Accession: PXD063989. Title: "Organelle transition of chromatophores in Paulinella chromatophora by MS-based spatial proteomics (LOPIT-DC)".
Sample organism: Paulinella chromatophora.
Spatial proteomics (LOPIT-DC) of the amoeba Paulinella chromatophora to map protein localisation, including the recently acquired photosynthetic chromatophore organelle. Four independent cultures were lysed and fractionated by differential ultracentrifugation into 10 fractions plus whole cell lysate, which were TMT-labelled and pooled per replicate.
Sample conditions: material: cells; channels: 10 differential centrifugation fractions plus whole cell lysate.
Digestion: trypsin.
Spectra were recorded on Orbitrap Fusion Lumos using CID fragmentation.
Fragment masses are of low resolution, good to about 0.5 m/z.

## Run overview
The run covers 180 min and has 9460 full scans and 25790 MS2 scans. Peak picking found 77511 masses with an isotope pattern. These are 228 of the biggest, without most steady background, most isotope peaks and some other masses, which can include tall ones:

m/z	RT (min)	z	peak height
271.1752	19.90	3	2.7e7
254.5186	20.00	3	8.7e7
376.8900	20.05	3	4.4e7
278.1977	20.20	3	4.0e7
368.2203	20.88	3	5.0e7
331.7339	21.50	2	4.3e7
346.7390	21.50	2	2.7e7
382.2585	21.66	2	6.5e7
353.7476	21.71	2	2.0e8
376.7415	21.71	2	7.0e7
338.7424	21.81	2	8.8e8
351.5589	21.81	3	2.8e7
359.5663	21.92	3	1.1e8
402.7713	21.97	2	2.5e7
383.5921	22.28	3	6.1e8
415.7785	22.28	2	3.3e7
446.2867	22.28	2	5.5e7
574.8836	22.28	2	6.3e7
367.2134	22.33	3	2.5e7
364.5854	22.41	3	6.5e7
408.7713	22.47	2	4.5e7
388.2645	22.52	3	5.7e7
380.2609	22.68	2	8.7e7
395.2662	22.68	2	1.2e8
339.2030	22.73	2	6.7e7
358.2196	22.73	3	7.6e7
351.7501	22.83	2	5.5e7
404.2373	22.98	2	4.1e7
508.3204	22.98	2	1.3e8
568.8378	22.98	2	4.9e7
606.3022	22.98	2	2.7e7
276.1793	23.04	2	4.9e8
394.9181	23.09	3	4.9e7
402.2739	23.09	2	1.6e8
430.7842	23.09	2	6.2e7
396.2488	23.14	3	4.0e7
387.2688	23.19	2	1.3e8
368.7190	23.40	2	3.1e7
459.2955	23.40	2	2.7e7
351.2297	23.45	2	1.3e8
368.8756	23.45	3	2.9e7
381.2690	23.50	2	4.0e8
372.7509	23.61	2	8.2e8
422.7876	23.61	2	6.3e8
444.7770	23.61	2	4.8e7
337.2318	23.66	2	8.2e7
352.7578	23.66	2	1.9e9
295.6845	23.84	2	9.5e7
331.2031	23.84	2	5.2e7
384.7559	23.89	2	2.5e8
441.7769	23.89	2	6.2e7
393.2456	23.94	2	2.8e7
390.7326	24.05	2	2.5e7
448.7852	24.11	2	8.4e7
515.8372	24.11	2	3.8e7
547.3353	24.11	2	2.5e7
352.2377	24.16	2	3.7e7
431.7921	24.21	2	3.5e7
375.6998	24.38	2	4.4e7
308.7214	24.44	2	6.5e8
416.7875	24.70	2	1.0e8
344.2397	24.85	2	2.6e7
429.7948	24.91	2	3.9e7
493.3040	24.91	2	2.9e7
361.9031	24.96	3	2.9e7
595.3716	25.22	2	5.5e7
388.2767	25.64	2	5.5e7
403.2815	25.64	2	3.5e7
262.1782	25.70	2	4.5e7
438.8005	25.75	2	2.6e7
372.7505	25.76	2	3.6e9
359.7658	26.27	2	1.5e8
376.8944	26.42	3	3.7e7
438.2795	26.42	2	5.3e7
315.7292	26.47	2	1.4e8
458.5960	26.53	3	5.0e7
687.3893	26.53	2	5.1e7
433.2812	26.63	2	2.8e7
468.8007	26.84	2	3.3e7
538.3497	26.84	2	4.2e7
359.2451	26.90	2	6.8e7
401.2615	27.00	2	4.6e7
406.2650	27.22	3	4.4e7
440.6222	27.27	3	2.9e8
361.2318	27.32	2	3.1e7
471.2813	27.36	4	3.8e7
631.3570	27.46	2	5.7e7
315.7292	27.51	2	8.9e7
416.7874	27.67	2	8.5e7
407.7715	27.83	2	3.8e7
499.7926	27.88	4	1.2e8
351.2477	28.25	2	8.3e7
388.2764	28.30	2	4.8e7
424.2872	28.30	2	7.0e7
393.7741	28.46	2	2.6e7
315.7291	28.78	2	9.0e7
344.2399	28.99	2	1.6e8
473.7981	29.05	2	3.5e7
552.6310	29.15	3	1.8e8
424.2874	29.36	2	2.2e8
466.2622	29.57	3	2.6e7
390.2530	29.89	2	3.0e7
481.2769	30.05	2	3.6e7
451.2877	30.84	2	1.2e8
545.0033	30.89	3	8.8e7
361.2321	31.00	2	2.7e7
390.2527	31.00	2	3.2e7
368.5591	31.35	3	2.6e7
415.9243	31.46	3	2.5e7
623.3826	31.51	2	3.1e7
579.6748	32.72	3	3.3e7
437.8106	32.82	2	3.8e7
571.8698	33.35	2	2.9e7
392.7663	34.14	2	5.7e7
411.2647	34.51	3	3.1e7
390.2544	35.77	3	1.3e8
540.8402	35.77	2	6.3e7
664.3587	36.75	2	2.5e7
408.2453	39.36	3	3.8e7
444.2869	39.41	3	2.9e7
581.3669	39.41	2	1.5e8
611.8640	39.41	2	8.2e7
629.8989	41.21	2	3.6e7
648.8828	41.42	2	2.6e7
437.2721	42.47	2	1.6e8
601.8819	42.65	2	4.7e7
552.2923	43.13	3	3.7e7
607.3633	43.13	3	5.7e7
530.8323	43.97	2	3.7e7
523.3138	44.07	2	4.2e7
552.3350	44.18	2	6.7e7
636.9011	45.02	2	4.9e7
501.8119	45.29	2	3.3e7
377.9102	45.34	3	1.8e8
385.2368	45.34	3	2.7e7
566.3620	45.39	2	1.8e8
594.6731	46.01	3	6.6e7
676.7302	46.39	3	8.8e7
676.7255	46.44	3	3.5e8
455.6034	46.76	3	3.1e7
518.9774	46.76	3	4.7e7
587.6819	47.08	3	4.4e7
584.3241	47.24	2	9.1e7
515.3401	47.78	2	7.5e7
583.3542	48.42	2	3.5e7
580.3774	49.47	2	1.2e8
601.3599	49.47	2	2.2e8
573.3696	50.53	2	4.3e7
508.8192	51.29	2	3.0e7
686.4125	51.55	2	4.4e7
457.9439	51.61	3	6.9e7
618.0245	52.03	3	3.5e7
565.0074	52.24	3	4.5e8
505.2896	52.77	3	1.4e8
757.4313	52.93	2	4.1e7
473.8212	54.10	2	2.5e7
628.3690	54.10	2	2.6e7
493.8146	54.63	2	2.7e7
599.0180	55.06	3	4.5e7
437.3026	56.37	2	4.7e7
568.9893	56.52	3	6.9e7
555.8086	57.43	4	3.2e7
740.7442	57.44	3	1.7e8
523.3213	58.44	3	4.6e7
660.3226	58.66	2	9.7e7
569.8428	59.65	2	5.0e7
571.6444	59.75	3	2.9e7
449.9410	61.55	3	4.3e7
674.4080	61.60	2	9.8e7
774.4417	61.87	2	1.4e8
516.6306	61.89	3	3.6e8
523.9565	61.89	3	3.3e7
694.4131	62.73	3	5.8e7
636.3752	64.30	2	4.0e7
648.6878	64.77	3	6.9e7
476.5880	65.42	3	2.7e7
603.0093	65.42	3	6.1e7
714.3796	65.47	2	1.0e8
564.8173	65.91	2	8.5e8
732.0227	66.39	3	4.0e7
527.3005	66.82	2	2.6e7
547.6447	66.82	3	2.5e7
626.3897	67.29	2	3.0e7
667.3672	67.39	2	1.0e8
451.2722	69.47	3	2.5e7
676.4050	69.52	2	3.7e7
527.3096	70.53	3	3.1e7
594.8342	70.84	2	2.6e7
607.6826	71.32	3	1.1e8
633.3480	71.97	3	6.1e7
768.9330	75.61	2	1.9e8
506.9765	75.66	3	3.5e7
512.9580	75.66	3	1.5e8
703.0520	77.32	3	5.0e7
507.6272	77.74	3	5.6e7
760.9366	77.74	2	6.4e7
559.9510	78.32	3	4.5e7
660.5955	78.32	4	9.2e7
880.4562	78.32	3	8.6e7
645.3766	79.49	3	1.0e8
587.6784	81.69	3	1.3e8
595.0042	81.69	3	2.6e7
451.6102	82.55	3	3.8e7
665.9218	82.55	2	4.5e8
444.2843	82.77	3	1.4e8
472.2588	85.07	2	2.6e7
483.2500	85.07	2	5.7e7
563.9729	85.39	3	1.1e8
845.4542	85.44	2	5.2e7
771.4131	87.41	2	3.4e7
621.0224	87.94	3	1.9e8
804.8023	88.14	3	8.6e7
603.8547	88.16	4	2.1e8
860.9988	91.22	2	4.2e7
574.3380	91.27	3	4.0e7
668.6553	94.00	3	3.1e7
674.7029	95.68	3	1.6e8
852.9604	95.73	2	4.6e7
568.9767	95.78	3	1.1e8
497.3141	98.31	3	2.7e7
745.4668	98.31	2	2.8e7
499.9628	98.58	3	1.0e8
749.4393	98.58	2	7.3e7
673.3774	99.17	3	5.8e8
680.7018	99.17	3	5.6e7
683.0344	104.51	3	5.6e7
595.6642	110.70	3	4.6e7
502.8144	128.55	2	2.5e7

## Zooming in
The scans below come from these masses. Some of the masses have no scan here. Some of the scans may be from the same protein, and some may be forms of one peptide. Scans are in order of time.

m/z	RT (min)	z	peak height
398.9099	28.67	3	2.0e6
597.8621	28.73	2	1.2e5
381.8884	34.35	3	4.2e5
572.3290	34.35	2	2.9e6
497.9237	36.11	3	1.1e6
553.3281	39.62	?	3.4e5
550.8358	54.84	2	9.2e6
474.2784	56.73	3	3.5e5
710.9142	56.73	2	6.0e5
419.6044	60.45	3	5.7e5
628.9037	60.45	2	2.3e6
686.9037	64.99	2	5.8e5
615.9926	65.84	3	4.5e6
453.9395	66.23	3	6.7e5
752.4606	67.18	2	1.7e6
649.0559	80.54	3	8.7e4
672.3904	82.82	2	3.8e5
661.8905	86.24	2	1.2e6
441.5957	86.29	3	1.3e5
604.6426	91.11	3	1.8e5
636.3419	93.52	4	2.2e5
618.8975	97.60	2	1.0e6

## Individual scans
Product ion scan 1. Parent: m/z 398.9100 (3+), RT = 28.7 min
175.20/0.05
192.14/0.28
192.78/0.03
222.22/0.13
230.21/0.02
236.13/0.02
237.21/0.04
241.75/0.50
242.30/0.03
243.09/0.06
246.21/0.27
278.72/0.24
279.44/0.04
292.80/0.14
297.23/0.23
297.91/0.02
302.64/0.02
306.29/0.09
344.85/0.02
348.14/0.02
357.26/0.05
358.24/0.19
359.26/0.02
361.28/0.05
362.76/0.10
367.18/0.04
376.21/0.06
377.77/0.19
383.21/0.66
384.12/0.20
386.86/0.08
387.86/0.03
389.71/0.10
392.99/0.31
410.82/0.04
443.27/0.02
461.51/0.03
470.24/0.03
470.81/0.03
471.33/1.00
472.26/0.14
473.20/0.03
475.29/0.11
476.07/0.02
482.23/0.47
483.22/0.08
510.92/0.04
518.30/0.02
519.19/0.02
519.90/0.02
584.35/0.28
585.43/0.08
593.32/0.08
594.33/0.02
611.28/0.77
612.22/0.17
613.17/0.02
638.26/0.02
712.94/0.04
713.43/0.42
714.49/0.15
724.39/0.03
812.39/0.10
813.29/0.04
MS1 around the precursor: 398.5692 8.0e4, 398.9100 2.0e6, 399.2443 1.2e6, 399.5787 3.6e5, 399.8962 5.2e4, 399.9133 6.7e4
Labelled peaks: b_2 471.33, y_5 611.28, y_3 383.21, y_4²⁺ 241.75, y_4 482.23, b_4 713.43, precursor-H2O³⁺ 392.99, b_3 584.35, y_3²⁺ 192.14, y_2 246.21, y_5-H2O²⁺ 297.23, y_3+i 384.12, b_1 358.24, y_5+i 612.22, b_4+i 714.49, b_3²⁺ 292.80, b_2+i 472.26, b_6²⁺ 475.29, y_6²⁺ 362.76, b_5 812.39, y_5²⁺ 306.29, b_3+i 585.43, y_5-H2O 593.32, y_4+i 483.22, b_4²⁺ 357.26, y_1 175.20, b_5+i 813.29, b_7²⁺ 510.92, y_6 724.39, a_2 443.27, b_1+i 359.26
Possible peptides:
1. [TMT6plex]-QIIEVHAR - 99%
Protein: ATP-dependent zinc metalloprotease FtsH (ftsH, A1XYU3, Paulinella chromatophora)

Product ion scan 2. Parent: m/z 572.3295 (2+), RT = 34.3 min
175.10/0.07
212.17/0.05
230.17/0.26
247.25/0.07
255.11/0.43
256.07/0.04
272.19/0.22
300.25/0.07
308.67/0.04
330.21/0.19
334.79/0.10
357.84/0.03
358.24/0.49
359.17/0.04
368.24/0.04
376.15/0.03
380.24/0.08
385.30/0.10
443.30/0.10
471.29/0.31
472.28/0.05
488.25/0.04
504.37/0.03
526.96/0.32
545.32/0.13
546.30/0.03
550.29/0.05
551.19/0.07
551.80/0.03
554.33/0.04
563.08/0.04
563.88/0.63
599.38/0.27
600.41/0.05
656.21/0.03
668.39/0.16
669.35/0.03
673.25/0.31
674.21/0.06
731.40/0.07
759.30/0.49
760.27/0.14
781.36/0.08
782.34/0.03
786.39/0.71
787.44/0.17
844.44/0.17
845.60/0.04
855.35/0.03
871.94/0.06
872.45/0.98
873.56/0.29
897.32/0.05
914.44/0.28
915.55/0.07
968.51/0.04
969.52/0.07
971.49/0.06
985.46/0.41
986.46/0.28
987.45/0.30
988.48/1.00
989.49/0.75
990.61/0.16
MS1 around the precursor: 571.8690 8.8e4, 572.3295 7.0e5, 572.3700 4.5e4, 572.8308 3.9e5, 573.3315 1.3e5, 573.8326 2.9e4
Labelled peaks: b_5 872.45, y_6 786.39, b_4 759.30, b_1 358.24, y_2-NH3 255.11, b_2 471.29, y_5 673.25, b_5+i 873.56, b_3 599.38, y_2 272.19, a_1 330.21, a_5 844.44, y_6+i 787.44, b_4+i 760.27, y_4 545.32, y_3 385.30, a_2 443.30, y_1 175.10, b_6 969.52, a_4 731.40, y_5+i 674.21, b_3+i 600.41, b_2+i 472.28, y_3-NH3 368.24, b_1+i 359.17, b_5-NH3 855.35, y_4+i 546.30, y_5-NH3 656.21
Possible peptides:
1. [TMT6plex]-QIQC[Carbamidomethyl]LPR - 99%
Protein: Small ribosomal subunit protein uS14c (rps14, B1X3K0, Paulinella chromatophora)

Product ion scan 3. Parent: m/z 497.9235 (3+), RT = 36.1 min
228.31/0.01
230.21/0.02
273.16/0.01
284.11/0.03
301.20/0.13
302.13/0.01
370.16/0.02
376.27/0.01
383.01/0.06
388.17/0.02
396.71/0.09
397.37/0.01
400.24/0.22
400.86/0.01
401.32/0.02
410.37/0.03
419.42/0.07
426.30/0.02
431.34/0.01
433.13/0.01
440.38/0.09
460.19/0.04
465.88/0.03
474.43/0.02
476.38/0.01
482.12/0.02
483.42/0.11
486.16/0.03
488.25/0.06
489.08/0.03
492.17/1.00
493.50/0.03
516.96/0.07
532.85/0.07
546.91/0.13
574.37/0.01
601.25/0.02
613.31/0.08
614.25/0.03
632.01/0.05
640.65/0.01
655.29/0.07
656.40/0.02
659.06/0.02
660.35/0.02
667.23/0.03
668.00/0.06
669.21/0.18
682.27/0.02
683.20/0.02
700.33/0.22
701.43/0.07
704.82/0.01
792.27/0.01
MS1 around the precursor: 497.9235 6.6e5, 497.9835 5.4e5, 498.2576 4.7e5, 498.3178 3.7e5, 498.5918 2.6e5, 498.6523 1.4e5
Labelled peaks: y_7 700.33, y_4 400.24, b_7²⁺ 546.91, b_4²⁺ 396.71, b_5²⁺ 440.38, y_6 613.31, y_7+i 701.43, y_8²⁺ 419.42, b_3 655.29, b_6-H2O²⁺ 488.25, y_6+i 614.25, b_3+i 656.40
Possible peptides:
1. [TMT6plex]-FDYHSNVPGAR - 75%
Protein: Carboxysome shell carbonic anhydrase (PCC_0911, A6YIN2, Paulinella chromatophora), if the peptide is right

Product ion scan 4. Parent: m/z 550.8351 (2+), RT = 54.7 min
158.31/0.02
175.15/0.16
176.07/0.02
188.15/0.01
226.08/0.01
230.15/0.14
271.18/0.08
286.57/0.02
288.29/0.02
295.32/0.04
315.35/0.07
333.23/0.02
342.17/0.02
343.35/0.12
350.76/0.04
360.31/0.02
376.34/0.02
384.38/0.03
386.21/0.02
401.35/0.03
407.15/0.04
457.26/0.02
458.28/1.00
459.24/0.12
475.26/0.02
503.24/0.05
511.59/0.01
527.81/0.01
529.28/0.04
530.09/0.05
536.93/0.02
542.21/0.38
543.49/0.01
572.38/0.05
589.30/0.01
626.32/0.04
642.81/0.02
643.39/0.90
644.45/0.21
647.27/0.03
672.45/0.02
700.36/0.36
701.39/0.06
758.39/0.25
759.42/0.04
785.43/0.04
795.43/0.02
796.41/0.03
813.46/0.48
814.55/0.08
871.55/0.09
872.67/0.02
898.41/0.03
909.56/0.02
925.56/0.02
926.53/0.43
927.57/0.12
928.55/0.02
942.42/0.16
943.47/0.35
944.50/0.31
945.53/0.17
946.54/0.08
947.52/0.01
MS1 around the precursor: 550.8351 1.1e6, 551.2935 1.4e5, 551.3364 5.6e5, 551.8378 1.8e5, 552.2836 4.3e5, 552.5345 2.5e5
Labelled peaks: b_2 458.28, y_5 643.39, b_5 813.46, b_6 926.53, precursor-H2O²⁺ 542.21, b_4 700.36, y_6 758.39, y_5+i 644.45, y_1 175.15, b_2+i 459.24, b_1 343.35, b_6+i 927.57, b_5+i 814.55, y_2-NH3 271.18, a_1 315.35, b_4+i 701.39, b_3 572.38, y_4 529.28, y_6+i 759.42, y_5-NH3 626.32, a_5 785.43, y_3 401.35, b_5-NH3 796.41, y_2 288.29, b_6-NH3 909.56, a_4 672.45
Possible peptides:
1. [TMT6plex]-IDNQLLR - 99%
Protein: Carboxysome shell carbonic anhydrase (PCC_0911, A6YIN2, Paulinella chromatophora)

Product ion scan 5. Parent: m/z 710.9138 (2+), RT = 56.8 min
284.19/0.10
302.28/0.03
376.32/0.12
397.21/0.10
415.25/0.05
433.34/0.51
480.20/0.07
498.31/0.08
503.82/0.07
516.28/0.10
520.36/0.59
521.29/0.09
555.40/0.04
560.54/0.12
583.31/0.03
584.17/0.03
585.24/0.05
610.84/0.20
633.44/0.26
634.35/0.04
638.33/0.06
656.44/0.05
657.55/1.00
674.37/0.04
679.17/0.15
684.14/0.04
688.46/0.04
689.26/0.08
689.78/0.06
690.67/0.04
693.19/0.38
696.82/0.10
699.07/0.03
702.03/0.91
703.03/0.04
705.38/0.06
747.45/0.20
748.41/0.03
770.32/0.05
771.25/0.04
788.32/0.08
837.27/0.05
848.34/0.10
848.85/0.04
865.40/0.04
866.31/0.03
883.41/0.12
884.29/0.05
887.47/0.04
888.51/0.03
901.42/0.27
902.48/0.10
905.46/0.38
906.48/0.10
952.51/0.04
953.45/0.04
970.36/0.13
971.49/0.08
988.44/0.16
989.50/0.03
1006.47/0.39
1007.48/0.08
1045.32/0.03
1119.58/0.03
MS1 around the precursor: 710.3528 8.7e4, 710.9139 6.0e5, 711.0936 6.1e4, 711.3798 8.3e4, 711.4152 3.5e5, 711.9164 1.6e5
Labelled peaks: precursor-H2O²⁺ 702.03, y_3 520.36, y_2 433.34, y_8 1006.47, y_7 905.46, b_9 901.42, y_4 633.44, y_5 747.45, y_10²⁺ 610.84, b_10 988.44, b_10-H2O 970.36, y_9²⁺ 560.54, b_9-H2O 883.41, y_1 376.32, b_9+i 902.48, b_5 516.28, y_7+i 906.48, b_3-H2O 284.19, b_4-H2O 397.21, y_6 848.34, y_3+i 521.29, b_5-H2O 498.31, y_8+i 1007.48, b_8 788.32, y_8²⁺ 503.82, b_7-H2O 656.44, b_8-H2O 770.32, b_9-H2O+i 884.29, y_7-H2O 887.47, b_6-H2O 555.40, y_4+i 634.35, b_7 674.37, b_3 302.28, y_5+i 748.41, y_9 1119.58
Possible peptides:
1. SLTITGTNLSGK[TMT6plex] - 99%
Protein: BMC circularly permuted domain-containing protein (PCC_0905, B1X5U5, Paulinella chromatophora)

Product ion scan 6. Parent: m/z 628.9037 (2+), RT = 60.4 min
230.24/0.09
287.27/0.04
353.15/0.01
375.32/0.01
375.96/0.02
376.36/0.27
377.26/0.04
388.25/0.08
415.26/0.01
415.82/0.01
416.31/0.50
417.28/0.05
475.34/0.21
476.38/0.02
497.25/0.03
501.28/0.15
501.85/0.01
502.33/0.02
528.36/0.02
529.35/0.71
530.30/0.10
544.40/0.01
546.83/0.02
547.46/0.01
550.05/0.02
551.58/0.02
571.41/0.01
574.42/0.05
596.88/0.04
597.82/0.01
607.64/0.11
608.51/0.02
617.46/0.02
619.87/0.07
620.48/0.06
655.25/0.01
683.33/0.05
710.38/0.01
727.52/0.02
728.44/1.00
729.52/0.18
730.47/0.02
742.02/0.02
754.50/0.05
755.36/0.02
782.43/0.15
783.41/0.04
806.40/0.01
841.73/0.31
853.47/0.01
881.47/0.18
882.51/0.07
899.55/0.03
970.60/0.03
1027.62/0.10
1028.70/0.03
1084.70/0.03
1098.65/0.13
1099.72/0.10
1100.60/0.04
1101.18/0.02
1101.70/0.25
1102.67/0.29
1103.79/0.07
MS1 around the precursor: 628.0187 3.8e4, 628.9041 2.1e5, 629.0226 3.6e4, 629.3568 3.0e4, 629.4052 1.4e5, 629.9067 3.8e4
Labelled peaks: y_5 728.44, b_3 529.35, b_2 416.31, y_6 841.73, y_1 376.36, y_2 475.34, b_7 881.47, y_5+i 729.52, b_6 782.43, a_3 501.28, b_3+i 530.30, a_2 388.25, b_7+i 882.51, precursor-H2O²⁺ 619.87, a_6 754.50, y_3 574.42, b_5 683.33, b_2+i 417.28, b_1 287.27, b_6+i 783.41, y_1+i 377.26, y_7 970.60, y_2+i 476.38
Possible peptides:
1. [TMT6plex]-GELPGVVK[TMT6plex] - 99%
Protein: Small ribosomal subunit protein uS14c (rps14, B1X3K0, Paulinella chromatophora)

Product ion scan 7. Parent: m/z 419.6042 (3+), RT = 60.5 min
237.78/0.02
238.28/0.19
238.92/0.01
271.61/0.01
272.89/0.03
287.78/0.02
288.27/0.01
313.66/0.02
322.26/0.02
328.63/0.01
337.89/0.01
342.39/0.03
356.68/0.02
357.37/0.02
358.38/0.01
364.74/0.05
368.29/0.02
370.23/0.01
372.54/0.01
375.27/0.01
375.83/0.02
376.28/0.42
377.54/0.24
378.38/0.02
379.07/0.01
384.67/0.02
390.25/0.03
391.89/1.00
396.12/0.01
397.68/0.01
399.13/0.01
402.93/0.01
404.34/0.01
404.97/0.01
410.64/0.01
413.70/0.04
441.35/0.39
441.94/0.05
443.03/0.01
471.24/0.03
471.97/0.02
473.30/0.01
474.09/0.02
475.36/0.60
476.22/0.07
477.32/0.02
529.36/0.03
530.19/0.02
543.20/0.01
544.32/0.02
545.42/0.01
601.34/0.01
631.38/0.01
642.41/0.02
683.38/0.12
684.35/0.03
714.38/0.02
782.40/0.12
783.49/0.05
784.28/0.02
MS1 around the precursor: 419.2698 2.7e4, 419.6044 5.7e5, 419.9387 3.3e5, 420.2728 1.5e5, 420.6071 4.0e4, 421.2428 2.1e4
The same neutral mass as scan 6, in a different charge state and at about the same time. The peaks in common include that scan's b_3, b_5, b_6, y_1 and y_2.
Labelled peaks: b_6²⁺ 391.89, y_2 475.36, y_1 376.28, b_7²⁺ 441.35, y_2²⁺ 238.28, b_5 683.38, b_6 782.40, y_2+i 476.22, y_5²⁺ 364.74, b_6+i 783.49, b_5²⁺ 342.39, b_5+i 684.35, b_3 529.36, b_4²⁺ 313.66, y_3²⁺ 287.78
Possible peptides:
1. [TMT6plex]-GELPGVVK[TMT6plex] - 98%
Protein: Small ribosomal subunit protein uS14c (rps14, B1X3K0, Paulinella chromatophora)

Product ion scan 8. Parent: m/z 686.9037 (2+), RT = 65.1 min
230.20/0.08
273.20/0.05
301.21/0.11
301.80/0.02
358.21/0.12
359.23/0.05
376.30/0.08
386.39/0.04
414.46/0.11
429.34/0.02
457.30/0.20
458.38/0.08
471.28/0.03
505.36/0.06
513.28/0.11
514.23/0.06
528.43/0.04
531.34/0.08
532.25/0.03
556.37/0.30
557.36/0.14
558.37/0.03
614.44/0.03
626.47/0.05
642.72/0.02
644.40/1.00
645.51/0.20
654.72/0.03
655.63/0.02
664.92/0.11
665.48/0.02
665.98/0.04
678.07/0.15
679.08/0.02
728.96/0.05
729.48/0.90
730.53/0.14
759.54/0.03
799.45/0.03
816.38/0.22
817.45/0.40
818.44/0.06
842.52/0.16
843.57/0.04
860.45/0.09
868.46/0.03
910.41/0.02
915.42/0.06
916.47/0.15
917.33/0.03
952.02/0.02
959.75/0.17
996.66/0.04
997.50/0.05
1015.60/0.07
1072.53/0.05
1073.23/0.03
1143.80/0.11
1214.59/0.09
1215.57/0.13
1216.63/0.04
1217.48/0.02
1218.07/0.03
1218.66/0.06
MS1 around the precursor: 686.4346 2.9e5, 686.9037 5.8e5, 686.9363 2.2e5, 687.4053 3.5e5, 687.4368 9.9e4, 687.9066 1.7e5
Labelled peaks: y_6 644.40, b_5 729.48, y_6+i 645.51, b_6 842.52, precursor-H2O²⁺ 678.07, b_5+i 730.53, b_1 301.21, y_5-H2O or b_3 513.28, b_2 414.46, y_8 860.45, y_5 531.34, y_6-H2O 626.47, a_1 273.20, b_8 996.66, a_2 386.39, b_6+i 843.57, y_7 759.54, b_4 614.44, y_5+i 532.25
Possible peptides:
1. [TMT6plex]-AIVTDIPGTTR - 50%
2. [TMT6plex]-AIVTDLPGTTR - 50%
Protein: tRNA modification GTPase (thdF, B1X4B9, Paulinella chromatophora)

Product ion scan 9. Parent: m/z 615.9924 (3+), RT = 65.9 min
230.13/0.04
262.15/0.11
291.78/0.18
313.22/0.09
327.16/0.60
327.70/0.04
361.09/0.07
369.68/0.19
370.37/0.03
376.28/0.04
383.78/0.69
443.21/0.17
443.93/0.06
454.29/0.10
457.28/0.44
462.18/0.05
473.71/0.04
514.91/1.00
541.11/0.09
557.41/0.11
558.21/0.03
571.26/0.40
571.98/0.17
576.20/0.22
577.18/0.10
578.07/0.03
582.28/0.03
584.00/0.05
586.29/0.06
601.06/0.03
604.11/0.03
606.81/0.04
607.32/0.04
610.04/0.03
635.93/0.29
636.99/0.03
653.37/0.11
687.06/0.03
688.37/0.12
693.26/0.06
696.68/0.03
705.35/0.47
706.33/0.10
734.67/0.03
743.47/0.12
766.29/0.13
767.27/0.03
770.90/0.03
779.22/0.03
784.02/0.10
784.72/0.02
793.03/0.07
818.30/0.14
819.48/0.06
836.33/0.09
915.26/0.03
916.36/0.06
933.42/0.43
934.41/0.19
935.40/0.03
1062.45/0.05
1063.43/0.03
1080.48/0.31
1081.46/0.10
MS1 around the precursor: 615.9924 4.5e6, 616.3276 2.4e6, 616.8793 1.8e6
Labelled peaks: b_8²⁺ 514.91, b_6²⁺ 383.78, b_5²⁺ 327.16, y_6 705.35, b_7²⁺ 457.28, y_8 933.42, b_9²⁺ 571.26, y_9 1080.48, b_10²⁺ 635.93, y_5 576.20, y_8+i 934.41, b_4²⁺ 291.78, y_7 818.30, b_6 766.29, b_12²⁺ 743.47, b_5 653.37, y_2 262.15, b_2 454.29, b_13-H2O²⁺ 784.02, y_6+i 706.33, y_9+i 1081.46, y_5+i 577.18, y_9²⁺ 541.11, b_14²⁺ 836.33, y_3 361.09, b_13²⁺ 793.03, y_7+i 819.48, y_4 462.18, b_4 582.28, b_6+i 767.27
Possible peptides:
1. [TMT6plex]-SHAGALFDIENTVSR - 99%
Protein: Carboxysome shell carbonic anhydrase (PCC_0911, A6YIN2, Paulinella chromatophora)

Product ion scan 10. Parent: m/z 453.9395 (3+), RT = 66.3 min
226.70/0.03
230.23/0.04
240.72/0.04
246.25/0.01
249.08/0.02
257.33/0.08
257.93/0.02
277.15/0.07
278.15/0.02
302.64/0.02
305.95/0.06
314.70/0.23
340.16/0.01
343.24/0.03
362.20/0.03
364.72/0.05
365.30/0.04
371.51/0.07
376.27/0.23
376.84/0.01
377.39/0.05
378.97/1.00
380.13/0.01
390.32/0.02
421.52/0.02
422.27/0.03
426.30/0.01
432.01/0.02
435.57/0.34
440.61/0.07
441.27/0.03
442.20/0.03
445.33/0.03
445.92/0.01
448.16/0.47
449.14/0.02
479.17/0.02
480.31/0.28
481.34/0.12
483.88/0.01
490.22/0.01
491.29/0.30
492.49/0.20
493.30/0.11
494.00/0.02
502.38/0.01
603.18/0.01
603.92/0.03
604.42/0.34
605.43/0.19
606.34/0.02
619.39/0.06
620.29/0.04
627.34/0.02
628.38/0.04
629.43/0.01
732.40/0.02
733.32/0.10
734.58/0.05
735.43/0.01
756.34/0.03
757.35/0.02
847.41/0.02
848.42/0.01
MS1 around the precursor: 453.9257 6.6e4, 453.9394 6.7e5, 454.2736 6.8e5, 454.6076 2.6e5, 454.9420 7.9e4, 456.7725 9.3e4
Labelled peaks: b_4²⁺ 378.97, precursor-H2O³⁺ 448.16, y_3 604.42, b_5²⁺ 435.57, y_2 491.29, b_2 480.31, y_1 376.27, b_2+i 481.34, y_4 733.32, b_2²⁺ 240.72, b_4 756.34, b_1 343.24, b_3 627.34
Possible peptides:
1. [TMT6plex]-IHFELDK[TMT6plex] - 99%
Protein: NADH-quinone oxidoreductase subunit I (ndhI, B1X497, Paulinella chromatophora)

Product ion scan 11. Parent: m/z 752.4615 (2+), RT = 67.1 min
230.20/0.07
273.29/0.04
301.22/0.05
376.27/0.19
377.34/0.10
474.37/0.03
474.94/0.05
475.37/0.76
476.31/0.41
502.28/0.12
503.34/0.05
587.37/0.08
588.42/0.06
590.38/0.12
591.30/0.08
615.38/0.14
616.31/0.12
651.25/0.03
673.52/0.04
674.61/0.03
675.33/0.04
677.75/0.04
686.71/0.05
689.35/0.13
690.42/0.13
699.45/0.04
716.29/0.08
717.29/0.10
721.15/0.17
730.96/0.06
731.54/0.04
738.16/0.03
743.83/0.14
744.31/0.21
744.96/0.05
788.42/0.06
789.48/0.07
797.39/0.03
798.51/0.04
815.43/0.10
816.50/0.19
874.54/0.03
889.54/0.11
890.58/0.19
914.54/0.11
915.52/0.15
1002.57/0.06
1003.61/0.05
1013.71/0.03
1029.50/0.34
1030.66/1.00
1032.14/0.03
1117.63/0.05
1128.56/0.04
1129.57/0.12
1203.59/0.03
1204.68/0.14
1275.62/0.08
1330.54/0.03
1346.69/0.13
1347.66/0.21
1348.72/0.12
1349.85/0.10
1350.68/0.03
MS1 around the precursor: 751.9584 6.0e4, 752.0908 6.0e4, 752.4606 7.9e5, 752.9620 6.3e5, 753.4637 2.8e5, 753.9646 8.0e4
Labelled peaks: y_2 475.37, b_8 1029.50, y_1 376.27, b_4 615.38, y_4 689.35, y_3 590.38, b_3 502.28, b_7 914.54, y_6 889.54, b_6 815.43, b_5 716.29, a_4 587.37, y_7 1002.57, y_5 788.42, b_1 301.22, y_7+i 1003.61, b_3+i 503.34, b_9 1128.56, a_1 273.29, b_5-NH3 699.45, b_6-NH3 798.51, y_9 1203.59, b_6-H2O 797.39, a_3 474.37
Possible peptides:
1. [TMT6plex]-ASNITVVDVK[TMT6plex] - 99%
Protein: BMC circularly permuted domain-containing protein (PCC_0905, B1X5U5, Paulinella chromatophora)

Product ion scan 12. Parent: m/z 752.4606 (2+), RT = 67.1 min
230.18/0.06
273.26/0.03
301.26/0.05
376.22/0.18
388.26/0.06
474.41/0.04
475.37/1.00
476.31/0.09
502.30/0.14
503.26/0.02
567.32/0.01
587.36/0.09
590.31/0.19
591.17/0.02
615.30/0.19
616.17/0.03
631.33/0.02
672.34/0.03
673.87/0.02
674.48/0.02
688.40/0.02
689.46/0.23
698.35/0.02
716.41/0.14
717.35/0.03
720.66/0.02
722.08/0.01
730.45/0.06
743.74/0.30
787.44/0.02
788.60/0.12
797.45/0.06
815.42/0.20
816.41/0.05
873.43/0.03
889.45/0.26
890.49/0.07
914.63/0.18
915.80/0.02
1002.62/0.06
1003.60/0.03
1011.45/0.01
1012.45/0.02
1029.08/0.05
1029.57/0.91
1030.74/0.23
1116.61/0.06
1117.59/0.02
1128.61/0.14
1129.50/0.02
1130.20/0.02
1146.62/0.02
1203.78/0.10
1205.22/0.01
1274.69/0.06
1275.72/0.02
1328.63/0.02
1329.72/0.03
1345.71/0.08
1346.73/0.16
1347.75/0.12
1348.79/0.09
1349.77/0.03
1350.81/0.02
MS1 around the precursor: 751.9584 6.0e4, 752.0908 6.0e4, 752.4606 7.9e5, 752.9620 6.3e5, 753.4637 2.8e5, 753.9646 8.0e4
The same precursor as scan 11 and at about the same time. The peaks in common include that scan's y_1, y_2, y_3, y_4, y_5, y_6, y_7 and y_9.
Labelled peaks: y_2 475.37, b_8 1029.57, precursor-H2O²⁺ 743.74, y_6 889.45, y_4 689.46, b_8+i 1030.74, b_6 815.42, y_3 590.31, b_4 615.30, b_7 914.63, y_1 376.22, b_5 716.41, b_9 1128.61, b_3 502.30, y_5 788.60, y_9 1203.78, a_4 587.36, y_2+i 476.31, y_6+i 890.49, b_6-H2O 797.45, y_8 1116.61, y_7 1002.62, b_2 388.26, b_6+i 816.41, b_1 301.26, a_3 474.41, b_5+i 717.35, b_4+i 616.17, a_1 273.26, y_7+i 1003.60, y_4-NH3 672.34, a_6 787.44, b_7+i 915.80, b_5-H2O 698.35, y_8+i 1117.59, a_5 688.40, b_3+i 503.26, y_3+i 591.17, b_9+i 1129.50
Possible peptides:
1. [TMT6plex]-ASNITVVDVK[TMT6plex] - 99%
Protein: BMC circularly permuted domain-containing protein (PCC_0905, B1X5U5, Paulinella chromatophora)

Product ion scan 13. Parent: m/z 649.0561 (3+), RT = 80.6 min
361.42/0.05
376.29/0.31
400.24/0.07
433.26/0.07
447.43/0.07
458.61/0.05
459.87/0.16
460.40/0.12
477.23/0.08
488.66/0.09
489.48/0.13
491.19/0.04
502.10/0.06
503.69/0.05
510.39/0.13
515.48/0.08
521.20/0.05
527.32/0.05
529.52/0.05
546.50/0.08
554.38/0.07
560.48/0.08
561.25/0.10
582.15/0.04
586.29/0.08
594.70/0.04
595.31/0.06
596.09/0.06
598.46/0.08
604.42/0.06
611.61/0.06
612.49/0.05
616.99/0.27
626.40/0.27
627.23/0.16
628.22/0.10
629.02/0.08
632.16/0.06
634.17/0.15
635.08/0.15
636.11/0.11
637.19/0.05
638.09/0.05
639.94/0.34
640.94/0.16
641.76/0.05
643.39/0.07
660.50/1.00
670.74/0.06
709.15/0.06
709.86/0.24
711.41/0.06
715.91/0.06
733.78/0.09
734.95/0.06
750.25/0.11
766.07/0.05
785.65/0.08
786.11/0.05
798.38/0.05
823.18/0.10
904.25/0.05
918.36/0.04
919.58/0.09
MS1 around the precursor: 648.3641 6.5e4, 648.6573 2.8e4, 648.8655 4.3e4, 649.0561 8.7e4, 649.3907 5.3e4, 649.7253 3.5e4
Labelled peaks: y_7²⁺ 660.50, y_1 376.29, b_6 626.40, y_8²⁺ 709.86, y_2 489.48, y_4 750.25, b_5 527.32
Possible peptides:
1. AEVNLVPDK[TMT6plex]NFIK[TMT6plex] - 99%
Protein: ATP-dependent zinc metalloprotease FtsH (ftsH, A1XYU3, Paulinella chromatophora)

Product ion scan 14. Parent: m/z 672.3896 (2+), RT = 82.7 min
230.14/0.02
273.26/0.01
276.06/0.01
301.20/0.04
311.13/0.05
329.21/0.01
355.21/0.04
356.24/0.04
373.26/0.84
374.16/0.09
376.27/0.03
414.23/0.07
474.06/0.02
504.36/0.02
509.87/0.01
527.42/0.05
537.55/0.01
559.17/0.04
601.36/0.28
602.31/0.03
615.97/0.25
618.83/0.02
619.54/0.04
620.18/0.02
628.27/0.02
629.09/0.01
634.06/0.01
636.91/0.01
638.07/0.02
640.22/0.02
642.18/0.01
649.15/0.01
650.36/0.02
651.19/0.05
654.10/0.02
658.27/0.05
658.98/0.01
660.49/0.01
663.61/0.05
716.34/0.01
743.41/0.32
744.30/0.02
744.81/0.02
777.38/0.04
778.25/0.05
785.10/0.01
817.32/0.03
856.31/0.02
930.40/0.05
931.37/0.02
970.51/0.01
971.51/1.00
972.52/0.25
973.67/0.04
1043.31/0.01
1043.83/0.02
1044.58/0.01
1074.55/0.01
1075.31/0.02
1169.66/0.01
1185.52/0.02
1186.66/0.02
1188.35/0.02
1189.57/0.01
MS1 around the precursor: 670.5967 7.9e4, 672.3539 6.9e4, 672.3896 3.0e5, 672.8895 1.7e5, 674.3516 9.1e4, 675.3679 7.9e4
Labelled peaks: b_7 971.51, y_3 373.26, b_5 743.41, y_5 601.36, b_7+i 972.52, y_3+i 374.16, b_2 414.23, b_3 527.42, y_8 930.40, b_1 301.20, y_3-NH3 356.24, y_3-H2O 355.21, y_7 817.32, y_5+i 602.31, b_5+i 744.30, b_4 628.27, y_8+i 931.37
Possible peptides:
1. [TMT6plex]-ALITDLDPTR - 99%
Protein: 30S ribosomal protein S1-like B, putative (PCC_0894, B1X5T4, Paulinella chromatophora)

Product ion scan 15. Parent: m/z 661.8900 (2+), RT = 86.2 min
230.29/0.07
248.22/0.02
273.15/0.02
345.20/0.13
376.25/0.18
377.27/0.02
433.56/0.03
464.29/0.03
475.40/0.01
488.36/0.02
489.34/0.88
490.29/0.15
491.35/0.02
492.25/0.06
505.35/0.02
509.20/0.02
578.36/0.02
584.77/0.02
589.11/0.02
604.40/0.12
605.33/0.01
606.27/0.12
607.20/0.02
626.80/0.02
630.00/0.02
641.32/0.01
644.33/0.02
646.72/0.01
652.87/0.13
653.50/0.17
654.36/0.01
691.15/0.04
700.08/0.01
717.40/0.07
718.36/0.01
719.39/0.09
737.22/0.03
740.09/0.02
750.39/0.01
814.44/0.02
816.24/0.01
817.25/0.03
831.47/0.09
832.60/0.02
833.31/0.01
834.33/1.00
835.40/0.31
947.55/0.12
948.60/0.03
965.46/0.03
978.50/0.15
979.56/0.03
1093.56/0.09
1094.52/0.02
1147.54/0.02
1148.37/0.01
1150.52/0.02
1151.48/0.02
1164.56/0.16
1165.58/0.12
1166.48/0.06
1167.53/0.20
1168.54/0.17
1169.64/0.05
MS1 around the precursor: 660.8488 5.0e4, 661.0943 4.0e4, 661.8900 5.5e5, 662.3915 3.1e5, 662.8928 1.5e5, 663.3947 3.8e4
Labelled peaks: b_5 834.33, y_2 489.34, b_5+i 835.40, y_1 376.25, y_2+i 490.29, y_6 978.50, precursor-H2O²⁺ 652.87, b_1 345.20, b_3 606.27, b_6 947.55, y_3 604.40, y_5 831.47, b_4 719.39, y_4 717.40, b_2 492.25, y_6+i 979.56, a_2 464.29, b_5-NH3 817.25, b_6+i 948.60, y_1+i 377.27, b_3+i 607.20, y_5+i 832.60, y_3+i 605.33, y_4+i 718.36
Possible peptides:
1. [TMT6plex]-DFNLDIK[TMT6plex] - 99%
Protein: Leucyl aminopeptidase (lap, B1X5A8, Paulinella chromatophora)

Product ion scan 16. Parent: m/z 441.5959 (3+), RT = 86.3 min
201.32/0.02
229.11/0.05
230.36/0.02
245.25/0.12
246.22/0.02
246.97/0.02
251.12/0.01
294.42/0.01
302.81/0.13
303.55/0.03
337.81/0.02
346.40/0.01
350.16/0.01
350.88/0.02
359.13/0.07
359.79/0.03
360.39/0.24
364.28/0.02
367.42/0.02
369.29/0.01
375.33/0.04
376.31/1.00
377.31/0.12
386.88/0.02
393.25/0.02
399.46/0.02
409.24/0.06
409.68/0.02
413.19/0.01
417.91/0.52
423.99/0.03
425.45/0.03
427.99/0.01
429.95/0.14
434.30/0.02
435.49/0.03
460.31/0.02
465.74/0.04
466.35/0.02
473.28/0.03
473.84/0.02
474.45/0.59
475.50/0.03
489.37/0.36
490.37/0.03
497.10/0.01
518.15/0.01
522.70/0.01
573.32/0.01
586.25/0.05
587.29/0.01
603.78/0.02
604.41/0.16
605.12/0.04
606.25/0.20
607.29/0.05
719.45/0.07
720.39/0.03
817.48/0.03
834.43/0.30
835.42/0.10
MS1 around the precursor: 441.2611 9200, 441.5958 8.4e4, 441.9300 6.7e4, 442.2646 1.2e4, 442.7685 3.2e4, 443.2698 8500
Same neutral mass as scan 15, in a different charge state and at about the same time. Shared peaks include that scan's b_3, b_4, b_5, y_1, y_2 and y_3.
Labelled peaks: y_1 376.31, b_6²⁺ 474.45, b_5²⁺ 417.91, y_2 489.37, b_5 834.43, b_4²⁺ 360.39, b_3 606.25, y_3 604.41, y_3²⁺ 302.81, y_2²⁺ 245.25, y_1+i 377.31, b_5+i 835.42, b_4 719.45, b_3+i 607.29, b_4+i 720.39, y_2+i 490.37
Possible peptides:
1. [TMT6plex]-DFNLDIK[TMT6plex] - 95%
Protein: Leucyl aminopeptidase (lap, B1X5A8, Paulinella chromatophora)

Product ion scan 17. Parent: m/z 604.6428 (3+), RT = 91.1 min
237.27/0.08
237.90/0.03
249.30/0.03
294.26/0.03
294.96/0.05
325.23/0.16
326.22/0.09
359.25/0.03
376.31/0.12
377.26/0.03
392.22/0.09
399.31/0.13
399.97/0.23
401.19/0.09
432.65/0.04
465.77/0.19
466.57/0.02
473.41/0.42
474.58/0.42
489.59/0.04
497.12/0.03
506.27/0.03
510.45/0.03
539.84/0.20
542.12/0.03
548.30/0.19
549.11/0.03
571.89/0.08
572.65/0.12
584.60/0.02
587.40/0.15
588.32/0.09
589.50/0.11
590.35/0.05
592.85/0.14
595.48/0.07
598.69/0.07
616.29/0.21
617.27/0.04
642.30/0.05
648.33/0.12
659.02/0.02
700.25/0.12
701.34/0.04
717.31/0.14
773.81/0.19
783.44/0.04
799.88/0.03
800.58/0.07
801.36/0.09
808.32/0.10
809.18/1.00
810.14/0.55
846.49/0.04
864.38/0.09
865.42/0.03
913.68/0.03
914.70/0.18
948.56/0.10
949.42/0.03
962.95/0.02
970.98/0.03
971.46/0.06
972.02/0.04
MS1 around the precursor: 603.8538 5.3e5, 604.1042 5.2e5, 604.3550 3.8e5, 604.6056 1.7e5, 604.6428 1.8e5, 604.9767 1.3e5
Labelled peaks: b_3 473.41, y_5 616.29, b_8-H2O²⁺ 465.77, b_5 587.40, y_6 717.31, b_6 or y_6-NH3 700.25, b_8 948.56, y_7 864.38, b_7 801.36, b_7-H2O²⁺ 392.22, y_5+i 617.27, b_7-H2O 783.44, y_7²⁺ 432.65, y_8²⁺ 506.27, b_8+i 949.42, y_7+i 865.42
Possible peptides:
1. [TMT6plex]-GN[Deamidated]AGGLTFFTPSQER - 95%
Protein: ATP-dependent zinc metalloprotease FtsH (ftsH, A1XYU3, Paulinella chromatophora)

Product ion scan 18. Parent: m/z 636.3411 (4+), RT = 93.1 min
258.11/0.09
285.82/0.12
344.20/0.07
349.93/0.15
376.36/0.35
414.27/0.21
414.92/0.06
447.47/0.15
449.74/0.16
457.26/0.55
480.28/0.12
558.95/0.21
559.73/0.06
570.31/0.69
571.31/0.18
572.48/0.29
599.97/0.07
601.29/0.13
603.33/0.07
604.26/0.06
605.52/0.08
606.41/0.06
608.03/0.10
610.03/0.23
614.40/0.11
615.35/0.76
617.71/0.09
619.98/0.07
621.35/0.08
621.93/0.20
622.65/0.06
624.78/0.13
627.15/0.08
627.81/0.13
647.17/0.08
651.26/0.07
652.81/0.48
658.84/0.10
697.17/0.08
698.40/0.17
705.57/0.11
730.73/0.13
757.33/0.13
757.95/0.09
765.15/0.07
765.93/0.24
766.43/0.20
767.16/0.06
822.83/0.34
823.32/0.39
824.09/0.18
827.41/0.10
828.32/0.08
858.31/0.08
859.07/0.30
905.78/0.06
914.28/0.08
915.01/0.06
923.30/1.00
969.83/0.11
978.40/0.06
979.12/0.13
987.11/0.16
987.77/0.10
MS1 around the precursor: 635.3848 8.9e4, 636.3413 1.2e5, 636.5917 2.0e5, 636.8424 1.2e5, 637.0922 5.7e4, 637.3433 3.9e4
Labelled peaks: y_16²⁺ 923.30, y_10²⁺ 615.35, b_3 570.31, b_2 457.26, y_14²⁺ 823.32, y_9²⁺ 558.95, b_3+i 571.31, b_4 698.40, y_17²⁺ 987.11, y_4 480.28, b_5 827.41, y_15²⁺ 858.31, b_1 344.20
Possible peptides:
1. [TMT6plex]-NLLQEADNDAIILHC[Carbamidomethyl]LPAHR - 99%
Protein: ornithine carbamoyltransferase (pyrB, B1X3R3, Paulinella chromatophora)

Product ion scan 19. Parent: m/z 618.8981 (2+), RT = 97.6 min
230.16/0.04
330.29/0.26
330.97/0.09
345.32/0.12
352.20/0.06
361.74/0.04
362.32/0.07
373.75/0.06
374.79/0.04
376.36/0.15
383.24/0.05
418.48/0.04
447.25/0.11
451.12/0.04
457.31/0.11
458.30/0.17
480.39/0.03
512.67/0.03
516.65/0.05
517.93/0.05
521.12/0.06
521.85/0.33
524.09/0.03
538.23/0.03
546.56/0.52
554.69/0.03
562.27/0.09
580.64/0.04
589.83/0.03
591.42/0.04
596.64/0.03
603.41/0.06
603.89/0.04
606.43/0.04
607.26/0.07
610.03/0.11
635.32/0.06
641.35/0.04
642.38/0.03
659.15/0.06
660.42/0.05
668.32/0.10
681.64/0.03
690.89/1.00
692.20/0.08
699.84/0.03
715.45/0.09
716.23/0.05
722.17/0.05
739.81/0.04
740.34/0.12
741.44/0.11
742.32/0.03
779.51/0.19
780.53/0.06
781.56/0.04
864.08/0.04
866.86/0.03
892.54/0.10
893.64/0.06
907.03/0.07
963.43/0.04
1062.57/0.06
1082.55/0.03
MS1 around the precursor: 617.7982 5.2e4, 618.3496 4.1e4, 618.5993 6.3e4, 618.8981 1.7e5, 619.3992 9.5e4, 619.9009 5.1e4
Labelled peaks: y_7 779.51, b_2 458.30, b_1 345.32, precursor-H2O²⁺ 610.03, y_8²⁺ 447.25, b_4 668.32, y_8 892.54, y_7+i 780.53, b_8 1062.57, y_8+i 893.64
Possible peptides:
1. [TMT6plex]-DLPIPVVVR - 90%
Protein: Carboxysome shell carbonic anhydrase (PCC_0911, A6YIN2, Paulinella chromatophora)

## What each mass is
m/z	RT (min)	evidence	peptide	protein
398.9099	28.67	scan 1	[TMT6plex]-QIIEVHAR	ftsH
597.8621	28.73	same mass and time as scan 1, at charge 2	[TMT6plex]-QIIEVHAR	ftsH
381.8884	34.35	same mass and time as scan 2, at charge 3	[TMT6plex]-QIQC[Carbamidomethyl]LPR	rps14
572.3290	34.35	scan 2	[TMT6plex]-QIQC[Carbamidomethyl]LPR	rps14
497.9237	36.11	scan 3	[TMT6plex]-FDYHSNVPGAR (uncertain)	Carboxysome shell carbonic anhydrase (A6YIN2), if the peptide is right
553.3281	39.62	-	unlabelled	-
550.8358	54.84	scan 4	[TMT6plex]-IDNQLLR	Carboxysome shell carbonic anhydrase (A6YIN2)
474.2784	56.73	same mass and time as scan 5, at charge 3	SLTITGTNLSGK[TMT6plex]	BMC circularly permuted domain-containing protein (B1X5U5)
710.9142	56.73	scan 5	SLTITGTNLSGK[TMT6plex]	BMC circularly permuted domain-containing protein (B1X5U5)
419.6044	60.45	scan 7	[TMT6plex]-GELPGVVK[TMT6plex]	rps14
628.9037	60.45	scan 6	[TMT6plex]-GELPGVVK[TMT6plex]	rps14
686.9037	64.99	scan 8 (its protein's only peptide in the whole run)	[TMT6plex]-AIVTDIPGTTR (I or L uncertain)	thdF (rests on one peptide)
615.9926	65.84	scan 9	[TMT6plex]-SHAGALFDIENTVSR	Carboxysome shell carbonic anhydrase (A6YIN2)
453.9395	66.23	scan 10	[TMT6plex]-IHFELDK[TMT6plex]	ndhI
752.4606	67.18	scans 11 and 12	[TMT6plex]-ASNITVVDVK[TMT6plex]	BMC circularly permuted domain-containing protein (B1X5U5)
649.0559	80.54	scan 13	AEVNLVPDK[TMT6plex]NFIK[TMT6plex]	ftsH
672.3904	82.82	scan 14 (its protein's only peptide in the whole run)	[TMT6plex]-ALITDLDPTR	30S ribosomal protein S1-like B, putative (B1X5T4) (rests on one peptide)
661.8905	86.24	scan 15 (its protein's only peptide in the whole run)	[TMT6plex]-DFNLDIK[TMT6plex]	lap (rests on one peptide)
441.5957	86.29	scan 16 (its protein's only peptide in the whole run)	[TMT6plex]-DFNLDIK[TMT6plex]	lap (rests on one peptide)
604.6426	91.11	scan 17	[TMT6plex]-GN[Deamidated]AGGLTFFTPSQER	ftsH
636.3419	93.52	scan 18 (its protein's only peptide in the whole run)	[TMT6plex]-NLLQEADNDAIILHC[Carbamidomethyl]LPAHR	pyrB (rests on one peptide)
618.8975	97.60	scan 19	[TMT6plex]-DLPIPVVVR	Carboxysome shell carbonic anhydrase (A6YIN2)

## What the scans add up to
- Scans 1, 13 and 17: 3 peptides of ATP-dependent zinc metalloprotease FtsH (ftsH, A1XYU3, Paulinella chromatophora). These scans cover residues 80-92, 342-349 and 453-467 of its 621 residues.
- Scans 2, 6 and 7: 2 peptides of Small ribosomal subunit protein uS14c (rps14, B1X3K0, Paulinella chromatophora). These scans cover residues 46-52 and 90-97 of its 100 residues.
- Scans 4, 9 and 19: 3 peptides of Carboxysome shell carbonic anhydrase (PCC_0911, A6YIN2, Paulinella chromatophora). These scans cover residues 69-75, 213-227 and 453-461 of its 529 residues. Scan 3 may belong here too.
- Scans 5, 11 and 12: 2 peptides of BMC circularly permuted domain-containing protein (PCC_0905, B1X5U5, Paulinella chromatophora). These scans cover residues 41-52 and 238-247 of its 280 residues.